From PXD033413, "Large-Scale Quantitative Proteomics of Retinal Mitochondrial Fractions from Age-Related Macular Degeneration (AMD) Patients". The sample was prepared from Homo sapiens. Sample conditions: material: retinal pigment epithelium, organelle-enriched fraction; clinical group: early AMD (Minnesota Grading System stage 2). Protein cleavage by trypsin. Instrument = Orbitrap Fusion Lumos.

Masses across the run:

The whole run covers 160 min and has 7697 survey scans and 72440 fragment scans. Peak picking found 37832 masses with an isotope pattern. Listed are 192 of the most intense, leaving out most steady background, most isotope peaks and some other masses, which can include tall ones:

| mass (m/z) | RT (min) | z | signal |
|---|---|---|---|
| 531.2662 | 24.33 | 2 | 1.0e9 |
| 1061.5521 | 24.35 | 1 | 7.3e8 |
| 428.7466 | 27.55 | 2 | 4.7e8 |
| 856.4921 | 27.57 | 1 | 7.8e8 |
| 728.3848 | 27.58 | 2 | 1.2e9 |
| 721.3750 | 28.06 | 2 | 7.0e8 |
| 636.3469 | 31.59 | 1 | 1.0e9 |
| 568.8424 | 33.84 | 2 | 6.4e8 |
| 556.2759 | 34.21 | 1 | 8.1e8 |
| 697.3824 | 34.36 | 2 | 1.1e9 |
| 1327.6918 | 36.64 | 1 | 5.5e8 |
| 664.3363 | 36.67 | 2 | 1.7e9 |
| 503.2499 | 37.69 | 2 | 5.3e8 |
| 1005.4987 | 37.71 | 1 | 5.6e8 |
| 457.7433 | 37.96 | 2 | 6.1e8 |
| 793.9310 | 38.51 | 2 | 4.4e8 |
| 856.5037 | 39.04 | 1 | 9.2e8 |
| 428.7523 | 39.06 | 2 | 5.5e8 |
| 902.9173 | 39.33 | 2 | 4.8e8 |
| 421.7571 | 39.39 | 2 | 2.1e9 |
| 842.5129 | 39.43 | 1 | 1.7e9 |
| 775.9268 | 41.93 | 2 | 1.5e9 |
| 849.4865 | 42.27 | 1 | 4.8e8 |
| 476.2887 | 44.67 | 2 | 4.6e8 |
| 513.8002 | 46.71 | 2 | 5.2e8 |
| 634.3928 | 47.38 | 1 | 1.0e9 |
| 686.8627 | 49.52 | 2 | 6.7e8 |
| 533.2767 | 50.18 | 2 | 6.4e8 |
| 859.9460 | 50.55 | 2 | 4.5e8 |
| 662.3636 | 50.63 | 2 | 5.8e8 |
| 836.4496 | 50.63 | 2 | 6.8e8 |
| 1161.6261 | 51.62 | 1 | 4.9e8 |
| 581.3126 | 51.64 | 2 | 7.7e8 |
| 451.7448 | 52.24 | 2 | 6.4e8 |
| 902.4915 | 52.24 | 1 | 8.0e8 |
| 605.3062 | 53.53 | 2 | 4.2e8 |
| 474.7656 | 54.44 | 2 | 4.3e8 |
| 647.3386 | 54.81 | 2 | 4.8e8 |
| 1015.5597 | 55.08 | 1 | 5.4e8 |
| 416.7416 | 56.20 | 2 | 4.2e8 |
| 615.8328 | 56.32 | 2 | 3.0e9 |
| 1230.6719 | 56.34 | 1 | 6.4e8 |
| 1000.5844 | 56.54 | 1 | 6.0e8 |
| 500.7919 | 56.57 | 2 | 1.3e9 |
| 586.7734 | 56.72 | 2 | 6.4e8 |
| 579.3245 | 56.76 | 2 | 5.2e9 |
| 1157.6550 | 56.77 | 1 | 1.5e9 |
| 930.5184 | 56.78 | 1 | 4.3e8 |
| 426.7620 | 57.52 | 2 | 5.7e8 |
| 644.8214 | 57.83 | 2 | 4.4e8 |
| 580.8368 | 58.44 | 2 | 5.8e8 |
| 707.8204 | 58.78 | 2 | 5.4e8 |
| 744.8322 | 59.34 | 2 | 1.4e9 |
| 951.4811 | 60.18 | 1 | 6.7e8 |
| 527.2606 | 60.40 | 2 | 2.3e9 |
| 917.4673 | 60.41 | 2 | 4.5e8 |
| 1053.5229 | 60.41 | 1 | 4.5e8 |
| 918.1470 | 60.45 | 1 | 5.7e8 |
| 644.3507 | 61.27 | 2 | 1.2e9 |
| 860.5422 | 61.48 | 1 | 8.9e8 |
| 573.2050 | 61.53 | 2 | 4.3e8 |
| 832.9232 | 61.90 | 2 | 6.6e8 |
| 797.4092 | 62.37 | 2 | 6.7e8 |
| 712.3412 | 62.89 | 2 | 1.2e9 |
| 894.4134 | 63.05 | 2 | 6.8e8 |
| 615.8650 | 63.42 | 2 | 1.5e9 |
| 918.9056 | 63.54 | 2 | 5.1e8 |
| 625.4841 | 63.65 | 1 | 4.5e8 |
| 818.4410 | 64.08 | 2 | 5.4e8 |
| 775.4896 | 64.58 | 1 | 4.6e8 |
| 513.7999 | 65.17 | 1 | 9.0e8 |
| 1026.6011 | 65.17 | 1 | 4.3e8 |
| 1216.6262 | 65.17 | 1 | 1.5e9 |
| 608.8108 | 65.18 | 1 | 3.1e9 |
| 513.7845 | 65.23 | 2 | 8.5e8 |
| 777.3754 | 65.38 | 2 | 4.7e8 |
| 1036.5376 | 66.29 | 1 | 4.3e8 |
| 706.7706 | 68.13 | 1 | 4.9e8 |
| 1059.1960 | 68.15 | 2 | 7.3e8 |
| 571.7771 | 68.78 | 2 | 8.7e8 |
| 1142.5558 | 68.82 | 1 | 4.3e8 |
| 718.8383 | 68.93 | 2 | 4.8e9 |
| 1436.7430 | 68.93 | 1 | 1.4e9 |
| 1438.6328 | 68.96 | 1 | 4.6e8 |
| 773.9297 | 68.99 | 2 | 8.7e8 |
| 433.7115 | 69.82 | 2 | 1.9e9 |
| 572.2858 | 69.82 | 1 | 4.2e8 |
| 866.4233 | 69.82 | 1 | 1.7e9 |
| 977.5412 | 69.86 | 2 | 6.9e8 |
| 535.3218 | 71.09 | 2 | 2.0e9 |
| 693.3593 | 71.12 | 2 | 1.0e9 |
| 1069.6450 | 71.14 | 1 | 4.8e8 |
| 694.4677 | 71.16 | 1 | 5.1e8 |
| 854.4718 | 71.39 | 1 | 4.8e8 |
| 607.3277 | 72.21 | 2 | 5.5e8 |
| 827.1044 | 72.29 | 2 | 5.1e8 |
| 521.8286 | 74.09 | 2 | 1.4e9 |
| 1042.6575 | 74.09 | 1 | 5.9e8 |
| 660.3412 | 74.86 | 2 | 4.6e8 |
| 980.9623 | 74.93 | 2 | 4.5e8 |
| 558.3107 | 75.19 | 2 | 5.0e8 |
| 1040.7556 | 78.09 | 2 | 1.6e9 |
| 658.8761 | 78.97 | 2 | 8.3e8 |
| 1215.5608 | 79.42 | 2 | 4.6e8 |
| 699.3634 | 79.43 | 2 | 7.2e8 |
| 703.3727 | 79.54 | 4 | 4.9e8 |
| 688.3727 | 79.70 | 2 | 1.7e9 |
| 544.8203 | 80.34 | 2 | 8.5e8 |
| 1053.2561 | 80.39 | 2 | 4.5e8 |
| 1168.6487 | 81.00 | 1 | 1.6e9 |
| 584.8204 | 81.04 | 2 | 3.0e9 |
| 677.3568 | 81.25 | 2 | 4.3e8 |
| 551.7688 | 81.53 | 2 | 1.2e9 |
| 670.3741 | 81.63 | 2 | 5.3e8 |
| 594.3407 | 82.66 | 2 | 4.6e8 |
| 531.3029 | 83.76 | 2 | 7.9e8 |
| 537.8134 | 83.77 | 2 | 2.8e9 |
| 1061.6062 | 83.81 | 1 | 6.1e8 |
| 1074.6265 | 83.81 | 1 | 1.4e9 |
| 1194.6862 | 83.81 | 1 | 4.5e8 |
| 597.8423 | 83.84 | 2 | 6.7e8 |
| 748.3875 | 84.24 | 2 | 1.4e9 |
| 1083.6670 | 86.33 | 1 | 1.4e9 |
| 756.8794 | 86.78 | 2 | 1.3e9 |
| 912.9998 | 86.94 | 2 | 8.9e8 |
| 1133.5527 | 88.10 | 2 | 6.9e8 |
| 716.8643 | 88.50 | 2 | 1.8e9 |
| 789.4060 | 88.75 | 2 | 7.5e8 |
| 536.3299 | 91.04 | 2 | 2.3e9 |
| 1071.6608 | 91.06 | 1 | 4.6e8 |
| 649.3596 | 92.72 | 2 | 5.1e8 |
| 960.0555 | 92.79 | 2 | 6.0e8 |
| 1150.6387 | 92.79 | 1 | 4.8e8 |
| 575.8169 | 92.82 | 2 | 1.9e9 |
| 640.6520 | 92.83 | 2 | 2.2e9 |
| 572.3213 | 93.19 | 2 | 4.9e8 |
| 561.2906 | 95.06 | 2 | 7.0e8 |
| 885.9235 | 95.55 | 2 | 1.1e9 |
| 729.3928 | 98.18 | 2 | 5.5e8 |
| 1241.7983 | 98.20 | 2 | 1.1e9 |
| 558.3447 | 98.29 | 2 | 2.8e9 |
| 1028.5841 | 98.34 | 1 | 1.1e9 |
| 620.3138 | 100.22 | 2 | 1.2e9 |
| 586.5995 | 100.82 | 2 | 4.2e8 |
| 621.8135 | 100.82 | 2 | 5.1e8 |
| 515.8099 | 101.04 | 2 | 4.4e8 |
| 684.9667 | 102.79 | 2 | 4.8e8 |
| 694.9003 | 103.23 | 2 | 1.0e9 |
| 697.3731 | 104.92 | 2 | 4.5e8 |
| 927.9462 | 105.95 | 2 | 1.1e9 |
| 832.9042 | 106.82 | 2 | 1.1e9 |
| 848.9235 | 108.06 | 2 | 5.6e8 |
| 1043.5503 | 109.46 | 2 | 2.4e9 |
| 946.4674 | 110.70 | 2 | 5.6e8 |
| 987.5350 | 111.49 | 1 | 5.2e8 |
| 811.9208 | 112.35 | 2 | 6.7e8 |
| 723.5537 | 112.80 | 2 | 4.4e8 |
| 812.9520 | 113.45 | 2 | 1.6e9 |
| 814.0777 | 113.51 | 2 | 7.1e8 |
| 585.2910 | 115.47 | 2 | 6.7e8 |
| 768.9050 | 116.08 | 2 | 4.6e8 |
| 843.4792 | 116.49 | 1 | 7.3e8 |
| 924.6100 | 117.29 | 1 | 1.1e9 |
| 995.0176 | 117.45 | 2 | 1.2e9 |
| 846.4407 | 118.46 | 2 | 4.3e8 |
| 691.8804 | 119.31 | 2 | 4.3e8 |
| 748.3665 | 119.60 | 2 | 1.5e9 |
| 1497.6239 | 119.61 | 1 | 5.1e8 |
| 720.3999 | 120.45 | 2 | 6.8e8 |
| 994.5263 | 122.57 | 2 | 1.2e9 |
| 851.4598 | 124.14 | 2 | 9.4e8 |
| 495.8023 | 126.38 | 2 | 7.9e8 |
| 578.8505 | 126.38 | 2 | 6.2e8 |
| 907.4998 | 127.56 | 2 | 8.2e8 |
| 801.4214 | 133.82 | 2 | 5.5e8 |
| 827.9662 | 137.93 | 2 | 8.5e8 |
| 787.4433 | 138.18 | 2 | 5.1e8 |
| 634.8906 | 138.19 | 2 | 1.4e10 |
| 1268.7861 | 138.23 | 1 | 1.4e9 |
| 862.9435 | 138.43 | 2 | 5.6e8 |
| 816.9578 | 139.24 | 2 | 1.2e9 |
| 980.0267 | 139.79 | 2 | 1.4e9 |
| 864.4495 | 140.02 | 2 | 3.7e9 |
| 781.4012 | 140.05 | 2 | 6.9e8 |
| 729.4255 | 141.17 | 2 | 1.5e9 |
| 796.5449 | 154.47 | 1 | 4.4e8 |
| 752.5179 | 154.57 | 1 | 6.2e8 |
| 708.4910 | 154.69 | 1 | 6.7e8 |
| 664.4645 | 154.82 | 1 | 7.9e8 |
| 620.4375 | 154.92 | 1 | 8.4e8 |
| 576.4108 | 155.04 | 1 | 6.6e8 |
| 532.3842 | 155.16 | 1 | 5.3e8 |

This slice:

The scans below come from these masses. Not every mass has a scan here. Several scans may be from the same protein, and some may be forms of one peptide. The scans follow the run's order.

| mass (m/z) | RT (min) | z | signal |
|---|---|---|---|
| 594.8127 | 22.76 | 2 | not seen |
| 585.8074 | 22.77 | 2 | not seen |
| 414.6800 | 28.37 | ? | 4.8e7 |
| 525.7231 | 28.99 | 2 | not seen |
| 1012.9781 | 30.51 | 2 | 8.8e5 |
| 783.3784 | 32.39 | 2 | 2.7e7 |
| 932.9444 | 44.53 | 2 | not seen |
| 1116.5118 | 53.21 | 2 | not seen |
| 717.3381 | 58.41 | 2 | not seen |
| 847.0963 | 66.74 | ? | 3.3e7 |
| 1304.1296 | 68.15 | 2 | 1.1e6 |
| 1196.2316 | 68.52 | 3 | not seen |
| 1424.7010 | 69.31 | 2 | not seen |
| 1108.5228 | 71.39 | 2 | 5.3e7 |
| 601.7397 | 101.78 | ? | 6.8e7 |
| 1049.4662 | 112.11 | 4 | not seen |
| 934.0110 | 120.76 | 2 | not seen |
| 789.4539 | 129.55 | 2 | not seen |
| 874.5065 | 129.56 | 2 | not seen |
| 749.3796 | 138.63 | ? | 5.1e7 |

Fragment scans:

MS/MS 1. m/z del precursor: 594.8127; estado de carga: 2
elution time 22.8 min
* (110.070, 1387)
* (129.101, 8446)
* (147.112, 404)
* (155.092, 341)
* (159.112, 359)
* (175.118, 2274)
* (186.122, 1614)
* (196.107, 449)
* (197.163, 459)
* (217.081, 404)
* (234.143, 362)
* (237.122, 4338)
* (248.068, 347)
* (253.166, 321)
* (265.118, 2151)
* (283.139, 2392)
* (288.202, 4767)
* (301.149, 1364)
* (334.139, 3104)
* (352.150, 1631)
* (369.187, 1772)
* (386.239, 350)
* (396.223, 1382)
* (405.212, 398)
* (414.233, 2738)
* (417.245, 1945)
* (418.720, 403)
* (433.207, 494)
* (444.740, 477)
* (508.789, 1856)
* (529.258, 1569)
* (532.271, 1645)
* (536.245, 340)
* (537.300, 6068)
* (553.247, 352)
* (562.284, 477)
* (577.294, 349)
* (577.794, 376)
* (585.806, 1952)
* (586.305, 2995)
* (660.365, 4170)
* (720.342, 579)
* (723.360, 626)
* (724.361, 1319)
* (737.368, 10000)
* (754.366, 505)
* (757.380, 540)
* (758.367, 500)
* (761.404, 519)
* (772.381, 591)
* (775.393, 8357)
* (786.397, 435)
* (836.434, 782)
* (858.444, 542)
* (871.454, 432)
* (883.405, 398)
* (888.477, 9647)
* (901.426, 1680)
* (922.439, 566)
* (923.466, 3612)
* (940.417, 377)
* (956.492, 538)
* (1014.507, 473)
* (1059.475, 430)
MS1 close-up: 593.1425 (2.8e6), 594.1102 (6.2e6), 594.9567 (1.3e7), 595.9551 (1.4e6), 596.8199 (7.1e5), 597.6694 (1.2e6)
Annotation:
175.12  y1
288.20  y2
417.25  y3
532.27  y4
660.37  y5
775.39  y6
888.48  y7
444.74  y7^2
508.79  y8^2
537.30  y9^2
301.15  b3
414.23  b4
529.26  b5
772.38  b7
901.43  b8
1014.51  b9
757.38  y6-H2O
758.37  y6-NH3
871.45  y7-NH3
283.14  b3-H2O
396.22  b4-H2O
754.37  b7-H2O
883.41  b8-H2O
386.24  a4
585.81  parent-H2O^2
586.31  parent-NH3^2
186.12  int(GK)
Matches:
- DGKLDKDEIR [confident]

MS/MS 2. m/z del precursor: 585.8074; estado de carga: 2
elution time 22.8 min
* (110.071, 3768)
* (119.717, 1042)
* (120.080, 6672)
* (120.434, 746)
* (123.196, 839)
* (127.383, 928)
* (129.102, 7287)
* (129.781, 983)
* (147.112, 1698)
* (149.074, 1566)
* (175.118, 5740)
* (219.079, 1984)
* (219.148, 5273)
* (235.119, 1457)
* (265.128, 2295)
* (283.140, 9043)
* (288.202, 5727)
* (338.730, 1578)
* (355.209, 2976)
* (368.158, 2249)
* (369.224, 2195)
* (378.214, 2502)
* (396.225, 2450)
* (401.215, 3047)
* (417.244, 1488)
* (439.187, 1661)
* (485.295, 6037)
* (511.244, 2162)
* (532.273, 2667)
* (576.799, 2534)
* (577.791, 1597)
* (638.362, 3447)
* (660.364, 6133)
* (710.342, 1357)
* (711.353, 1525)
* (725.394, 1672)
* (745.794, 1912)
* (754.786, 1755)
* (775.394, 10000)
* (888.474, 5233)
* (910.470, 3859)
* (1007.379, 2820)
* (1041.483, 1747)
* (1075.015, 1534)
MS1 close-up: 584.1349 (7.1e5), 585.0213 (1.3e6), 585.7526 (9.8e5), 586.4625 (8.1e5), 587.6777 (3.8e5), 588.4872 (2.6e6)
Relative to scan 1, this peptide measures about 18.01 Da lighter. Recurring here: that scan's y1, y2, y3, y4, y5, y6 and y7. Shifted by that mass: scan 1's b3 to 283.14, b4 to 396.23, b5 to 511.24.
Annotation:
175.12  y1
288.20  y2
417.24  y3
532.27  y4
660.36  y5
775.39  y6
888.47  y7
283.14  b3
396.23  b4
511.24  b5
265.13  b3-H2O
378.21  b4-H2O
576.80  parent-H2O^2
Matches:
- D[-18.0106]GKLDKDEIR [probable]

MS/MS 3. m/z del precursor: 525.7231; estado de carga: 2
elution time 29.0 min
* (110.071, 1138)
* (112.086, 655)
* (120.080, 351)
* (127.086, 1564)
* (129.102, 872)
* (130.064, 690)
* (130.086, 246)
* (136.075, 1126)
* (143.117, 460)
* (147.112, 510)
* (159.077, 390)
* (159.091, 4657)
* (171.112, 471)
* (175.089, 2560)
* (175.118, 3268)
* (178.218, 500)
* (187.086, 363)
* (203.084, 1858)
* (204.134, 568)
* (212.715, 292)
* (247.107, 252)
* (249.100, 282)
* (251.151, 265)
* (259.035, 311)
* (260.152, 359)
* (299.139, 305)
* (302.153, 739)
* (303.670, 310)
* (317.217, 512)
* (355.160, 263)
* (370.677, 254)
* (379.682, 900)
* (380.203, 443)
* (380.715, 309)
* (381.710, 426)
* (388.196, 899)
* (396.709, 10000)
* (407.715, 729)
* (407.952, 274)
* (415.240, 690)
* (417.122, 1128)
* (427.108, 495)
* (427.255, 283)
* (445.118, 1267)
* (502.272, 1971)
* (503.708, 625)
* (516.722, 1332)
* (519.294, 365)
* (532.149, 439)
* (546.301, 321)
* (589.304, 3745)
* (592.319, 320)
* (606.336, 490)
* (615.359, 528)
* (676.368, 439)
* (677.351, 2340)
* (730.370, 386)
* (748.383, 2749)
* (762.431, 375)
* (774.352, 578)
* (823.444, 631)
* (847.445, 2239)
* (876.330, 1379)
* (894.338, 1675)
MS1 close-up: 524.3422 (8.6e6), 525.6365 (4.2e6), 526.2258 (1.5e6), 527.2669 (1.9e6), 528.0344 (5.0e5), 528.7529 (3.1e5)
Annotation:
175.12  y1
519.29  y4
260.15  y4^2
606.34  y5
303.67  y5^2
396.71  y6^2
259.04  b2
445.12  b3
532.15  b4
876.33  b7
415.24  y3-NH3
502.27  y4-NH3
251.15  y4-H2O^2
589.30  y5-NH3
388.20  y6-NH3^2
427.11  b3-H2O
417.12  a3
516.72  parent-H2O^2
112.09  imm. R-NH3
159.09  imm. W
Matches:
- C[+39.9949]DWSSTRR [unlikely]

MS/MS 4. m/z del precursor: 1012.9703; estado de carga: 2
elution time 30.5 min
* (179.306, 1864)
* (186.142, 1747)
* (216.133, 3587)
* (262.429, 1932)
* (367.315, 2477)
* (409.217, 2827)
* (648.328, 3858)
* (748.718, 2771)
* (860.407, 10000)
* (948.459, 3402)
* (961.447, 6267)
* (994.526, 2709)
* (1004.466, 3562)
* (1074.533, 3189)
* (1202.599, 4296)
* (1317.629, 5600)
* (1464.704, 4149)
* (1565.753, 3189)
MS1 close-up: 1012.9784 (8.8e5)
Annotation:
648.33  y5
860.41  y7
961.45  y8
1074.53  y9
1202.60  y10
1317.63  y11
1464.70  y12
1565.75  y13
948.46  y16^2
1004.47  parent-NH3^2
216.13  int(SK)
Matches:
- EDSKTFDQLTPDESKER [confident]

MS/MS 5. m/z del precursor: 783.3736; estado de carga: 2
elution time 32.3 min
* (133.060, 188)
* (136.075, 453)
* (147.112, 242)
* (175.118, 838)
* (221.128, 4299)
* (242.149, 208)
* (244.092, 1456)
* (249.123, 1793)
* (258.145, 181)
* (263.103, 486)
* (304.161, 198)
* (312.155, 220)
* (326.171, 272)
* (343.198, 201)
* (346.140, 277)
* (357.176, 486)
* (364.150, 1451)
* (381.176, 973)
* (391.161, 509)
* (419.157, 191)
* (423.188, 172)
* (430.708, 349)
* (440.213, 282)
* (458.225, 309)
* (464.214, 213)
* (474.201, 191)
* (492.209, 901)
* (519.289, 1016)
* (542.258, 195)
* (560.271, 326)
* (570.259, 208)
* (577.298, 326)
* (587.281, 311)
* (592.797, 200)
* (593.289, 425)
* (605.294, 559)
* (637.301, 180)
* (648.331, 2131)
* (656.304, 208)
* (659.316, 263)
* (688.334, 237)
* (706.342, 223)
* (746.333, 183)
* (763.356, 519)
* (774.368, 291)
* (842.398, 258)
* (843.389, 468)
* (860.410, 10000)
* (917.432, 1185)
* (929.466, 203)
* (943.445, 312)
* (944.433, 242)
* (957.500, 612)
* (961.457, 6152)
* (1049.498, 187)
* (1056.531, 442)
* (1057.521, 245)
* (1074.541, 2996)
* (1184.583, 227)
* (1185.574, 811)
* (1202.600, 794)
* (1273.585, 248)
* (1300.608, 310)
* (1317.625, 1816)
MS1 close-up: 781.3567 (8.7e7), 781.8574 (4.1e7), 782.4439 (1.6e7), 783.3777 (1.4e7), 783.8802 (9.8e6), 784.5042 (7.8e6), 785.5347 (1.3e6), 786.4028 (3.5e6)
Compared with scan 4, this peptide measures about 459.19 Da lighter. Recurring here: scan 4's y5, y7, y8, y9, y10 and y11.
Annotation:
175.12  y1
304.16  y2
519.29  y4
648.33  y5
763.36  y6
860.41  y7
430.71  y7^2
961.46  y8
1074.54  y9
1202.60  y10
1317.63  y11
659.32  y11^2
249.12  b2
364.15  b3
492.21  b4
605.29  b5
706.34  b6
746.33  y6-NH3
842.40  y7-H2O
843.39  y7-NH3
943.45  y8-H2O
944.43  y8-NH3
1056.53  y9-H2O
1057.52  y9-NH3
1184.58  y10-H2O
1185.57  y10-NH3
592.80  y10-H2O^2
593.29  y10-NH3^2
1300.61  y11-NH3
346.14  b3-H2O
474.20  b4-H2O
587.28  b5-H2O
688.33  b6-H2O
221.13  a2
464.21  a4
577.30  a5
774.37  parent-H2O^2
242.15  int(QL)
244.09  int(DQ)
258.15  int(KE)
263.10  int(FD)
343.20  int(QLT)
357.18  int(DQL)
391.16  int(FDQ)
458.23  int(DQLT)
Matches:
- TFDQLTPDESKER [confident]

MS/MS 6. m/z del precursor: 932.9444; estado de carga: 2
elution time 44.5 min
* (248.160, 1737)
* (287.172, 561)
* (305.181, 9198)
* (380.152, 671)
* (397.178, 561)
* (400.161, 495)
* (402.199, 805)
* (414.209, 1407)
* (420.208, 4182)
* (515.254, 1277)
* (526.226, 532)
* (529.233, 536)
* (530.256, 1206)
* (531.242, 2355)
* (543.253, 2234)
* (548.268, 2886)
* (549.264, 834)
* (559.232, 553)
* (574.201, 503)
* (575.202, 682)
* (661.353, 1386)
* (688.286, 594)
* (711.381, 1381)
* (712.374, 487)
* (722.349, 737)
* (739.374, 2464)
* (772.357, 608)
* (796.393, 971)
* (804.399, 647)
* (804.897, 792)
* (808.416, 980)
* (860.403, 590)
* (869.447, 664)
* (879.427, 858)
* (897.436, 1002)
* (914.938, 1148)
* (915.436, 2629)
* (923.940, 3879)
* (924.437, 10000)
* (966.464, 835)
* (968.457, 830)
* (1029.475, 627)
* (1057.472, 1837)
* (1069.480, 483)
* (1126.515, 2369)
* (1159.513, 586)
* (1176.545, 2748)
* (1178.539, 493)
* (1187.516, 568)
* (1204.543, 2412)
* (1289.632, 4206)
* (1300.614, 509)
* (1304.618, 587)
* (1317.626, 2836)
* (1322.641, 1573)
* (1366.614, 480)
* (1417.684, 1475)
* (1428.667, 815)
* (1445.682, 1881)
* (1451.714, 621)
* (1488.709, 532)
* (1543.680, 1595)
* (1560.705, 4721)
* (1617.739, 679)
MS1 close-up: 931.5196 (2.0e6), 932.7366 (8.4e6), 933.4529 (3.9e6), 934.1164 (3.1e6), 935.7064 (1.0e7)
Annotation:
248.16  y2
305.18  y3
420.21  y4
548.27  y5
661.35  y6
808.42  y7
968.46  y8
1126.52  y10
1322.64  y12
804.40  y14^2
414.21  b3
543.25  b4
739.37  b6
796.39  b7
897.44  b8
1057.47  b9
529.23  b9^2
1204.54  b10
1317.63  b11
1445.68  b12
1560.71  b13
1617.74  b14
287.17  y3-H2O
402.20  y4-H2O
530.26  y5-H2O
531.24  y5-NH3
1304.62  y12-H2O
860.40  y15-NH3^2
397.18  b3-NH3
526.23  b4-NH3
722.35  b6-NH3
879.43  b8-H2O
1187.52  b10-NH3
1300.61  b11-NH3
1428.67  b12-NH3
1543.68  b13-NH3
515.25  a4
711.38  a6
869.45  a8
1029.48  a9
1176.55  a10
1289.63  a11
1417.68  a12
923.94  parent-H2O^2
924.44  parent-NH3^2
804.90  y14^2 13C
Matches:
- QEREPVGTC[+57.0215]FLQDGTK [confident]

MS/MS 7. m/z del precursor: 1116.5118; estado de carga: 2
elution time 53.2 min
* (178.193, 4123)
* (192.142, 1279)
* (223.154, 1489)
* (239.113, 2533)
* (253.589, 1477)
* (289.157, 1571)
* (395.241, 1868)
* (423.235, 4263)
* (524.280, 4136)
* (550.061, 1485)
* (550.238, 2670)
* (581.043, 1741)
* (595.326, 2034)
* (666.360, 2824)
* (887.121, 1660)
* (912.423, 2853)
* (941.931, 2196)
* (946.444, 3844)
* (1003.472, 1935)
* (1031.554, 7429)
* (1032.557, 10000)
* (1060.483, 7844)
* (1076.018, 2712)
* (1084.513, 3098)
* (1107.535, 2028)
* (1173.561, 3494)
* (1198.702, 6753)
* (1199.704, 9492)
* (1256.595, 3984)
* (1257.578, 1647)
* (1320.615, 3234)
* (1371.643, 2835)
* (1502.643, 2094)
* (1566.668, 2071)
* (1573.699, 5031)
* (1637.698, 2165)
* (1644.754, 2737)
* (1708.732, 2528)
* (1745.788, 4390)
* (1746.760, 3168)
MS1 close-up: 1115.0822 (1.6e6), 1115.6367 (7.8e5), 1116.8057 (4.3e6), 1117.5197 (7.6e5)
Annotation:
550.24  y4
946.44  y8
1003.47  y9
1060.48  y10
1173.56  y11
1320.62  y12
1566.67  y14
1637.70  y15
1708.73  y16
423.24  b4
524.28  b5
595.33  b6
666.36  b7
912.42  b9
1256.60  y12-CH4SO
1573.70  y15-CH4SO
1644.75  y16-CH4SO
1745.79  y17-CH4SO
395.24  a4
1084.51  parent-CH4SO^2
Matches:
- TAIHTAAMDM[+15.9949]LGGPGIESQC[+57.0215]R [confident]

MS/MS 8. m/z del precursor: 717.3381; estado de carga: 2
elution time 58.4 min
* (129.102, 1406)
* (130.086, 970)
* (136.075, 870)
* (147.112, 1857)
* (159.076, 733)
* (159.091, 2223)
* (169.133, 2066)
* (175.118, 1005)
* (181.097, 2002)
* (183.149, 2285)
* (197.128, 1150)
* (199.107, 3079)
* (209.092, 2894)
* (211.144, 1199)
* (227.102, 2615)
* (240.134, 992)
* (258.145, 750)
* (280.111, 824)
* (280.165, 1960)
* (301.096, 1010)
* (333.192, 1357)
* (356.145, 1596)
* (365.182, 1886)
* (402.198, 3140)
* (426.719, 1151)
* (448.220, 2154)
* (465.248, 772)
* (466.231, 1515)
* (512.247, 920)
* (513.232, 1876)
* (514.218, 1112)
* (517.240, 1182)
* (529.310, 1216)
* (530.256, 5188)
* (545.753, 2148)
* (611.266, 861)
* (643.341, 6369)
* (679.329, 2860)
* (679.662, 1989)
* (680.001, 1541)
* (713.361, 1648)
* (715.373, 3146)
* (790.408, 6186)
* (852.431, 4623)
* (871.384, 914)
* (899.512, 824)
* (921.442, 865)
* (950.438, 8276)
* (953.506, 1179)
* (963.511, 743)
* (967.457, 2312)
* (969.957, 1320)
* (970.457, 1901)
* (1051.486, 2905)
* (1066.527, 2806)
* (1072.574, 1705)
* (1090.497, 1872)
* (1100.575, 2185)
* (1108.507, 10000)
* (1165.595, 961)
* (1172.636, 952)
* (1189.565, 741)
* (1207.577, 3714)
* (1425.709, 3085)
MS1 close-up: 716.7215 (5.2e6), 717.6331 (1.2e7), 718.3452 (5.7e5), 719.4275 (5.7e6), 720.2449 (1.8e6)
Annotation:
147.11  y1
402.20  y4
530.26  y5
643.34  y6
790.41  y7
950.44  y8
1051.49  y9
1108.51  y10
1207.58  y11
227.10  b2
129.10  y1-H2O
130.09  y1-NH3
512.25  y5-H2O
513.23  y5-NH3
517.24  y9-H2O^2
1090.50  y10-H2O
545.75  y10-H2O^2
1189.57  y11-H2O
209.09  b2-H2O
365.18  b4-H2O
466.23  b5-H2O
199.11  a2
159.08  int(GT)
169.13  int(PV-CO)
197.13  int(PV)
240.13  int(VGT-H2O)
258.15  int(VGT)
Matches:
- EPVGTC[+57.0215]FLQD[-18.0106]GTK [likely]
- EPVGTC[+57.0215]FLQDGT[-18.0106]K [unlikely]
Positional isomers that this scan does not fully resolve.

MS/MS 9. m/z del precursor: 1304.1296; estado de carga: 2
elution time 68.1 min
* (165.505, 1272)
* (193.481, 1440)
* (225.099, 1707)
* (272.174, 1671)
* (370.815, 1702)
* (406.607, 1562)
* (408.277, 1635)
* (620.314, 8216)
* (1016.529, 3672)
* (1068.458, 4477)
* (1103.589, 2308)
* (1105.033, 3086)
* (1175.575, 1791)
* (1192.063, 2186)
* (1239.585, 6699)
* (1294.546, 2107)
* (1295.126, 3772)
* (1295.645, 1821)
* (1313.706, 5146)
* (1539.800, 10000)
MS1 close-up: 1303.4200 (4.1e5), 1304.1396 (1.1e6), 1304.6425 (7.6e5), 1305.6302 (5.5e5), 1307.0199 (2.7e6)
Annotation:
272.17  y2
1016.53  y8
1103.59  y9
1313.71  y11
1539.80  y13
1192.06  y21^2
225.10  b2
1068.46  b10
1294.55  b12
1295.13  parent-H2O^2
Matches:
- SHSSPEGKEEPEPLSPELEYIPR [probable]

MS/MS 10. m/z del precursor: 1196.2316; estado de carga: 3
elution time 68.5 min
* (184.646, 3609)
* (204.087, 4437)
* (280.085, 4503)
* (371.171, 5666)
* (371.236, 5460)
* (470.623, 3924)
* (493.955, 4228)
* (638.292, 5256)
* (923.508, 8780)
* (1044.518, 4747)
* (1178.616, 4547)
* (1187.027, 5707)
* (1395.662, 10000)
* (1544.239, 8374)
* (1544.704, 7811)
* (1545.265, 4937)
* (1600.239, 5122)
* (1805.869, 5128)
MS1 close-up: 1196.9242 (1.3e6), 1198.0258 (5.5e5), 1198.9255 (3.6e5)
Annotation:
371.24  y3
1395.66  y26^2
1544.24  y29^2
371.17  b4
Matches:
- AGQNQPAEPDASAC[+57.0215]TPESPQEELLSRPAPADVPR at M+1 [possible]

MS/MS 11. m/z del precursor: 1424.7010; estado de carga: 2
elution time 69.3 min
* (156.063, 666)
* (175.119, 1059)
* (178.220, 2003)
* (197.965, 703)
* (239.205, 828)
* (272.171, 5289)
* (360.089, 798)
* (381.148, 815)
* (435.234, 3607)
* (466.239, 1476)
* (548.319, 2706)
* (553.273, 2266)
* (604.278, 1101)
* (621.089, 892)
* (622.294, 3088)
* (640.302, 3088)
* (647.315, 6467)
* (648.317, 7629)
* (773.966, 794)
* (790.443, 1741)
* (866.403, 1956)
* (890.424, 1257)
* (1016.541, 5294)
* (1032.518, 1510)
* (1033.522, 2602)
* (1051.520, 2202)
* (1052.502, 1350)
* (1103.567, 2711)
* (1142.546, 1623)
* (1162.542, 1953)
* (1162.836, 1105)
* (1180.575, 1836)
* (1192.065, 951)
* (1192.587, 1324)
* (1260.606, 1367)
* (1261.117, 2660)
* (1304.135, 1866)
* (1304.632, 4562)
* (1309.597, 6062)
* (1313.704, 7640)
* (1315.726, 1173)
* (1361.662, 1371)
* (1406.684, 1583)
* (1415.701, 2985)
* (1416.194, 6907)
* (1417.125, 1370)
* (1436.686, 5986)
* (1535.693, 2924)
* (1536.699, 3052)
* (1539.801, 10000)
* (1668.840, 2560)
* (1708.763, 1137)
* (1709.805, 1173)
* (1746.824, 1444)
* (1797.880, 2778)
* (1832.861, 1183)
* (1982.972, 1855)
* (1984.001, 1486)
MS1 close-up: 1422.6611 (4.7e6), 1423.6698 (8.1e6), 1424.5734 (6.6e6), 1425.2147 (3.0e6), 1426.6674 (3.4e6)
Against scan 9, the neutral mass is about 241.14 Da heavier. Shared peaks include scan 9's y2, y8, y9, y11, y13 and y21^2. Moved by the same mass: scan 9's b2 to 466.24 (b4 here), b10 to 1309.60 (b12 here), b12 to 1535.69 (b14 here).
Annotation:
175.12  y1
272.17  y2
548.32  y4
790.44  y6
1016.54  y8
1103.57  y9
1313.70  y11
1539.80  y13
1668.84  y14
1797.88  y15
1982.97  y17
1192.07  y21^2
1260.61  y22^2
1304.14  y23^2
466.24  b4
553.27  b5
640.30  b6
866.40  b8
1051.52  b10
1180.58  b11
1309.60  b12
1535.69  b14
1832.86  b17
622.29  b6-H2O
1162.54  b11-H2O
1142.55  b21-NH3^2
1415.70  parent-H2O^2
1416.19  parent-NH3^2
1261.12  y22^2 13C
1304.63  y23^2 13C
1536.70  b14 13C
Matches:
- LQSHSSPEGKEEPEPLSPELEYIPR [confident]

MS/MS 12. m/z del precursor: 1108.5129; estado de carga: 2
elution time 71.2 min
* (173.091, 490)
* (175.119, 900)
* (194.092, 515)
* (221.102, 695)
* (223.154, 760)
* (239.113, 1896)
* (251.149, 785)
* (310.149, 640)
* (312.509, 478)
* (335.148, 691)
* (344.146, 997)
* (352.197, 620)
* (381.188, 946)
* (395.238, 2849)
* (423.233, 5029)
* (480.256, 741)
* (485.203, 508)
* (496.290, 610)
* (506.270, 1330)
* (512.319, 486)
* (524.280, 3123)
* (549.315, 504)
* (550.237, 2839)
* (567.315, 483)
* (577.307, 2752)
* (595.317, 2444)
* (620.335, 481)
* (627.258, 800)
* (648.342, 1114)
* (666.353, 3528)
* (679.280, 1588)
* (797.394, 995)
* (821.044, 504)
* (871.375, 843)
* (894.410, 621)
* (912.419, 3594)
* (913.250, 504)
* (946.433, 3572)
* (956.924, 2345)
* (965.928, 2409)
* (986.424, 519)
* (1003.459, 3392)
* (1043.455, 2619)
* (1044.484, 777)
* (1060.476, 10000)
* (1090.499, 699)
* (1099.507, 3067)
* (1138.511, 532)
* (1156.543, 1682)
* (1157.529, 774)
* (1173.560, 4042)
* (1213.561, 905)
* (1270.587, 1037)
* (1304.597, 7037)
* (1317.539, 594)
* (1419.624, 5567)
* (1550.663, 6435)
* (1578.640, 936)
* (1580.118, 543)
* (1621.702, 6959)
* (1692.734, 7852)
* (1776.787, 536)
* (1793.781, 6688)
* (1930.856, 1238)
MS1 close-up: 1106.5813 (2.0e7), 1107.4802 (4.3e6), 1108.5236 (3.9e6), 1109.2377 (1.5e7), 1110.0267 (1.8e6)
Compared with scan 7, the neutral mass is about 16.00 Da lighter. The peaks in common include that scan's b6, b7, b9, y4, y8, y9, y10 and y11. Moved by the same mass: scan 7's y12 to 1304.60, y14 to 1550.66, y15 to 1621.70, y16 to 1692.73.
Annotation:
175.12  y1
335.15  y2
550.24  y4
679.28  y5
946.43  y8
1003.46  y9
1060.48  y10
1173.56  y11
1304.60  y12
1419.62  y13
1550.66  y14
1621.70  y15
1692.73  y16
1793.78  y17
1930.86  y18
965.93  y18^2
173.09  b2
423.23  b4
524.28  b5
595.32  b6
666.35  b7
797.39  b8
912.42  b9
1043.46  b10
1156.54  b11
1213.56  b12
1270.59  b13
986.42  y9-NH3
956.92  y18-H2O^2
506.27  b5-H2O
577.31  b6-H2O
648.34  b7-H2O
894.41  b9-H2O
395.24  a4
1099.51  parent-H2O^2
221.10  int(HT-H2O)
223.15  int(IH-CO)
239.11  int(HT)
251.15  int(IH)
310.15  int(HTA)
352.20  int(IHT)
381.19  int(HTAA)
Matches:
- TAIHTAAMDMLGGPGIESQC[+57.0215]R [confident]

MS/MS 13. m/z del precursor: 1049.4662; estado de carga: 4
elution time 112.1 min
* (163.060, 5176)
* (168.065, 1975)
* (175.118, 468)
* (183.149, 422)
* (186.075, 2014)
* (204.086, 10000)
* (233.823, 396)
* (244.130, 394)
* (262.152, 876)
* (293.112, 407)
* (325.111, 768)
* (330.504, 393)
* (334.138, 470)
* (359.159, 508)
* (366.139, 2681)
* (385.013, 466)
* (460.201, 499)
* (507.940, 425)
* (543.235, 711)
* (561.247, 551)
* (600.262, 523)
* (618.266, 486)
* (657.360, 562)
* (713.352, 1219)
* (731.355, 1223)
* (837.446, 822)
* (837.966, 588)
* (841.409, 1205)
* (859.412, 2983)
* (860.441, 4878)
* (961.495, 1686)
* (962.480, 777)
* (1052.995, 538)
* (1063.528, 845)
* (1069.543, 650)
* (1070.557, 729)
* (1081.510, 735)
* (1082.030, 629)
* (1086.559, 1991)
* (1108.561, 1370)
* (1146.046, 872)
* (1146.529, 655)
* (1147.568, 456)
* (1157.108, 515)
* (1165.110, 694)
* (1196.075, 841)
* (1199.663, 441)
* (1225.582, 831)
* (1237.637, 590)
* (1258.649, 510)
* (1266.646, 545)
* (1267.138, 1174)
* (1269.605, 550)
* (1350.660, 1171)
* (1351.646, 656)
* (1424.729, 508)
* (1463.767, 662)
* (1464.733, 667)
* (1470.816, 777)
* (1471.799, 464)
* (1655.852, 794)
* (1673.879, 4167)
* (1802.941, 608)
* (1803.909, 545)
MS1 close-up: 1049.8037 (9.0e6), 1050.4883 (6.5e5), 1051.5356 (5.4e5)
Annotation:
175.12  y1
262.15  y2
657.36  y6
1147.57  y10
1470.82  y13
244.13  b3
359.16  b4
460.20  b5
561.25  b6
618.27  b7
731.36  b8
859.41  b9
1069.54  b11
1424.73  b14
1070.56  y20-NH3^2
543.24  b6-H2O
600.26  b7-H2O
713.35  b8-H2O
841.41  b9-H2O
1655.85  b16-NH3
168.07  HexNAc-2H2O
186.08  HexNAc-H2O
204.09  HexNAc
366.14  HexHexNAc
1165.11  Y0^2
1266.65  Y1^2
1267.14  Y1^2 13C
Matches:
- TAADTTGLQPILNQFTPAN[+1864.6342]ISR at M+1 [probable]

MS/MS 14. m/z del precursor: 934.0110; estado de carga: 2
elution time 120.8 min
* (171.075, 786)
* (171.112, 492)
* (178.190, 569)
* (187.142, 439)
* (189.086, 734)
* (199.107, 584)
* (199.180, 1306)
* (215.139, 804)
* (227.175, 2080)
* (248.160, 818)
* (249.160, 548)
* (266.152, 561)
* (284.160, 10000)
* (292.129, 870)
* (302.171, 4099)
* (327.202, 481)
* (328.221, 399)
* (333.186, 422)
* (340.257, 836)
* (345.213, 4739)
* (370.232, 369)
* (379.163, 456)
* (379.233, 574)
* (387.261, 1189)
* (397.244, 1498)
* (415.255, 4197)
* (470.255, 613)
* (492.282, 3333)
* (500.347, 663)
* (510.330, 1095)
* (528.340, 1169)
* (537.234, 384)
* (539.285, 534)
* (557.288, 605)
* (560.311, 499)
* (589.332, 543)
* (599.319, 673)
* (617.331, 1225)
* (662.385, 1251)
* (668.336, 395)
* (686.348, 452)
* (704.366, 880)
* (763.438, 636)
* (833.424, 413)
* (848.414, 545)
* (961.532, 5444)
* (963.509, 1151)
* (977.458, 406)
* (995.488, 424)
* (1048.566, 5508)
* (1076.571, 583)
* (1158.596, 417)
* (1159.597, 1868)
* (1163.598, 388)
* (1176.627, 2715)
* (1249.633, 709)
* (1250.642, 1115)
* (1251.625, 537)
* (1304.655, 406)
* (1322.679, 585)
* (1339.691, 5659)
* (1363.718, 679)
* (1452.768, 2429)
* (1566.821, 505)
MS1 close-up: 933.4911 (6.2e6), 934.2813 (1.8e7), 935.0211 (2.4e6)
Annotation:
248.16  y2
345.21  y3
492.28  y4
662.39  y6
763.44  y7
961.53  y9
1048.57  y10
1176.63  y11
1339.69  y12
1452.77  y13
189.09  b2
302.17  b3
415.26  b4
528.34  b5
327.20  y3-H2O
1159.60  y11-NH3
1322.68  y12-NH3
171.08  b2-H2O
284.16  b3-H2O
397.24  b4-H2O
510.33  b5-H2O
387.26  a4
500.35  a5
171.11  int(GL)
187.14  int(TL-CO)
199.11  int(PT)
199.18  int(LL-CO)
215.14  int(TL)
227.18  int(LL)
292.13  int(YQ)
328.22  int(TLL)
340.26  int(LLL)
379.16  int(YQS)
Matches:
- STLLLYQSPTTGLFPTK [confident]
Likely interfering peptide: GMTTLLSSLGAQC[+57.0215]VIASR (2+, m/z 932.98): y3 333.19, b6 617.33, b7 704.37, y7 833.42

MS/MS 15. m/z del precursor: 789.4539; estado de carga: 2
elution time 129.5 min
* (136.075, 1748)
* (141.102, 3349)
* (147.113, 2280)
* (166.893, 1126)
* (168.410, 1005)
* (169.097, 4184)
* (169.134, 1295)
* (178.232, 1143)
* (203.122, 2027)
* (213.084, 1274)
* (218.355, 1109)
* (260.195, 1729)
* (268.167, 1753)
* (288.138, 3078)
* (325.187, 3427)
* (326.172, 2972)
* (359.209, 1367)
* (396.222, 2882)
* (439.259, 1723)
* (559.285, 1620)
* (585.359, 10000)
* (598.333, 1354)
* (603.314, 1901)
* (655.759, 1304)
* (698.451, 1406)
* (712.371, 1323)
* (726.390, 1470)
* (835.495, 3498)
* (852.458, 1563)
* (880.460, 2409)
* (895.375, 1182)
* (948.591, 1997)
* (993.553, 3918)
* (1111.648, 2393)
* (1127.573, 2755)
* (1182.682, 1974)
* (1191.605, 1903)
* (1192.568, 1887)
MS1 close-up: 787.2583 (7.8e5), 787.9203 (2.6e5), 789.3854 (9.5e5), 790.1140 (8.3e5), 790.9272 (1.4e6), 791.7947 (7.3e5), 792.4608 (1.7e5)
Annotation:
147.11  y1
260.20  y2
585.36  y5
698.45  y6
835.50  y7
948.59  y8
1111.65  y9
1182.68  y10
169.10  b2
268.17  b3
396.22  b4
880.46  b8
993.55  b9
603.31  b11^2
726.39  b7-NH3
141.10  a2
325.19  int(PVQ)
326.17  int(IPD)
559.29  int(PVQAY)
136.08  imm. Y
Matches:
- APVQAYLHIPDIIK [confident]

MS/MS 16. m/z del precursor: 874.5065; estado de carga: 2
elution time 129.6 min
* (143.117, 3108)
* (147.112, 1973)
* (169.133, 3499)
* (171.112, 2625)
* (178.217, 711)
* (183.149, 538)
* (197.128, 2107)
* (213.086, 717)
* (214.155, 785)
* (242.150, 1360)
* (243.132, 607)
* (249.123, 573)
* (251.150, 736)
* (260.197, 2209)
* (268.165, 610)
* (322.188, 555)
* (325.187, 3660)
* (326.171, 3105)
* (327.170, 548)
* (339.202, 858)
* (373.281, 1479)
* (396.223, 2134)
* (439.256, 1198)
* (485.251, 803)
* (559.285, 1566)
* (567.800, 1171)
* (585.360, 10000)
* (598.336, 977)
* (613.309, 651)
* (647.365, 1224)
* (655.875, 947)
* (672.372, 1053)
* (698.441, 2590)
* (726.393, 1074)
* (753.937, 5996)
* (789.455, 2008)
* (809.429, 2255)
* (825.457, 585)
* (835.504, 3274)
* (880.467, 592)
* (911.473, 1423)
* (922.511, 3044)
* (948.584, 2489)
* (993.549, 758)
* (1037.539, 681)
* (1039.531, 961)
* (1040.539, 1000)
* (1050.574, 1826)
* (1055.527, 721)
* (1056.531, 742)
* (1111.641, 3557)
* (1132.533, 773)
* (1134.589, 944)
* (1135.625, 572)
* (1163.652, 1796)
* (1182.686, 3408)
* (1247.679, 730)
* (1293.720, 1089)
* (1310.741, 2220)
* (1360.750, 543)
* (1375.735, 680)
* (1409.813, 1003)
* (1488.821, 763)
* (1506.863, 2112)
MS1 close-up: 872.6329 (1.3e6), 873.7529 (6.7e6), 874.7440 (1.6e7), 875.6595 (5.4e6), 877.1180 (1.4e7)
Compared with scan 15, this peptide measures about 170.11 Da heavier. Recurring here: scan 15's y1, y2, y5, y6, y7, y8, y9 and y10. Moved by the same mass: that scan's b2 to 339.20 (b4 here), b8 to 1050.57 (b10 here), b9 to 1163.65 (b11 here).
Annotation:
147.11  y1
260.20  y2
373.28  y3
585.36  y5
698.44  y6
835.50  y7
948.58  y8
1111.64  y9
1182.69  y10
1310.74  y11
655.88  y11^2
1409.81  y12
1506.86  y13
753.94  y13^2
789.46  y14^2
171.11  b2
242.15  b3
339.20  b4
1050.57  b10
1163.65  b11
1375.74  b13
1488.82  b14
1293.72  y11-NH3
647.37  y11-NH3^2
143.12  a2
214.16  a3
169.13  int(PV-CO)
197.13  int(PV)
213.09  int(PD)
251.15  int(LH)
268.17  int(APV)
325.19  int(PVQ)
326.17  int(IPD)
396.22  int(APVQ)
439.26  int(IPDI)
485.25  int(AYLH)
559.29  int(PVQAY)
672.37  int(PVQAYL)
Matches:
- GLAPVQAYLHIPDIIK [confident]

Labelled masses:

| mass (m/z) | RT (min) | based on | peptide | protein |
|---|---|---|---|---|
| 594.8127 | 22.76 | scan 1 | DGKLDKDEIR | RCN1 |
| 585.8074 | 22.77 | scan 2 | D[-18.0106]GKLDKDEIR | RCN1 |
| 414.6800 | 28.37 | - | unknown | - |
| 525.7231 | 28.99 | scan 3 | C[+39.9949]DWSSTRR (only a guess) | ITGAV, if the peptide is right |
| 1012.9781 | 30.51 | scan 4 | EDSKTFDQLTPDESKER | RCN1 |
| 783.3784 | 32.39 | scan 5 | TFDQLTPDESKER | RCN1 |
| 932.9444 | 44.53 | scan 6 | QEREPVGTC[+57.0215]FLQDGTK | ITGAV |
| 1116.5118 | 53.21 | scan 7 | TAIHTAAMDM[+15.9949]LGGPGIESQC[+57.0215]R | HSDL2 |
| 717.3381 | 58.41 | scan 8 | EPVGTC[+57.0215]FLQD[-18.0106]GTK (site uncertain) | ITGAV |
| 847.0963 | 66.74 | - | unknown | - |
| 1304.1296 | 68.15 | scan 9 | SHSSPEGKEEPEPLSPELEYIPR | PNKD (or a close relative) |
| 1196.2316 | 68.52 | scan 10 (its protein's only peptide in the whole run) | AGQNQPAEPDASAC[+57.0215]TPESPQEELLSRPAPADVPR at M+1 (uncertain) | JCAD, if the peptide is right (rests on one peptide) |
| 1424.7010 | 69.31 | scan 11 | LQSHSSPEGKEEPEPLSPELEYIPR | PNKD (or a close relative) |
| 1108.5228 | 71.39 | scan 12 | TAIHTAAMDMLGGPGIESQC[+57.0215]R | HSDL2 |
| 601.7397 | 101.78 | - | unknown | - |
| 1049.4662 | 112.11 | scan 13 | TAADTTGLQPILNQFTPAN[+1864.6342]ISR at M+1 | ITGAV |
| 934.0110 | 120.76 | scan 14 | STLLLYQSPTTGLFPTK | PHKB |
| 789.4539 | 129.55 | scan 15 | APVQAYLHIPDIIK | PC |
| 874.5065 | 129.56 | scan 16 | GLAPVQAYLHIPDIIK | PC |
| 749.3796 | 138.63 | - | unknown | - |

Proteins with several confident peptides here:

- Scans 1, 2, 4 and 5: 3 peptides of Reticulocalbin-1 (RCN1, Q15293). These scans cover residues 67-83 and 261-270 of its 331 residues.
- Scans 6, 8 and 13: 3 peptides of Integrin alpha-V (ITGAV, P06756). These scans cover residues 150-165 and 597-618 of its 1048 residues. Scan 3 may belong here too.
- Scans 9 and 11: 2 peptides of Isoform 2 of Probable thioesterase PNKD (PNKD, Q8N490-2). These scans cover residues 41-65 of its 142 residues. Each could also come from a close relative.
- Scans 15 and 16: 2 peptides of Pyruvate carboxylase, mitochondrial (PC, P11498). These scans cover residues 89-104 of its 1178 residues.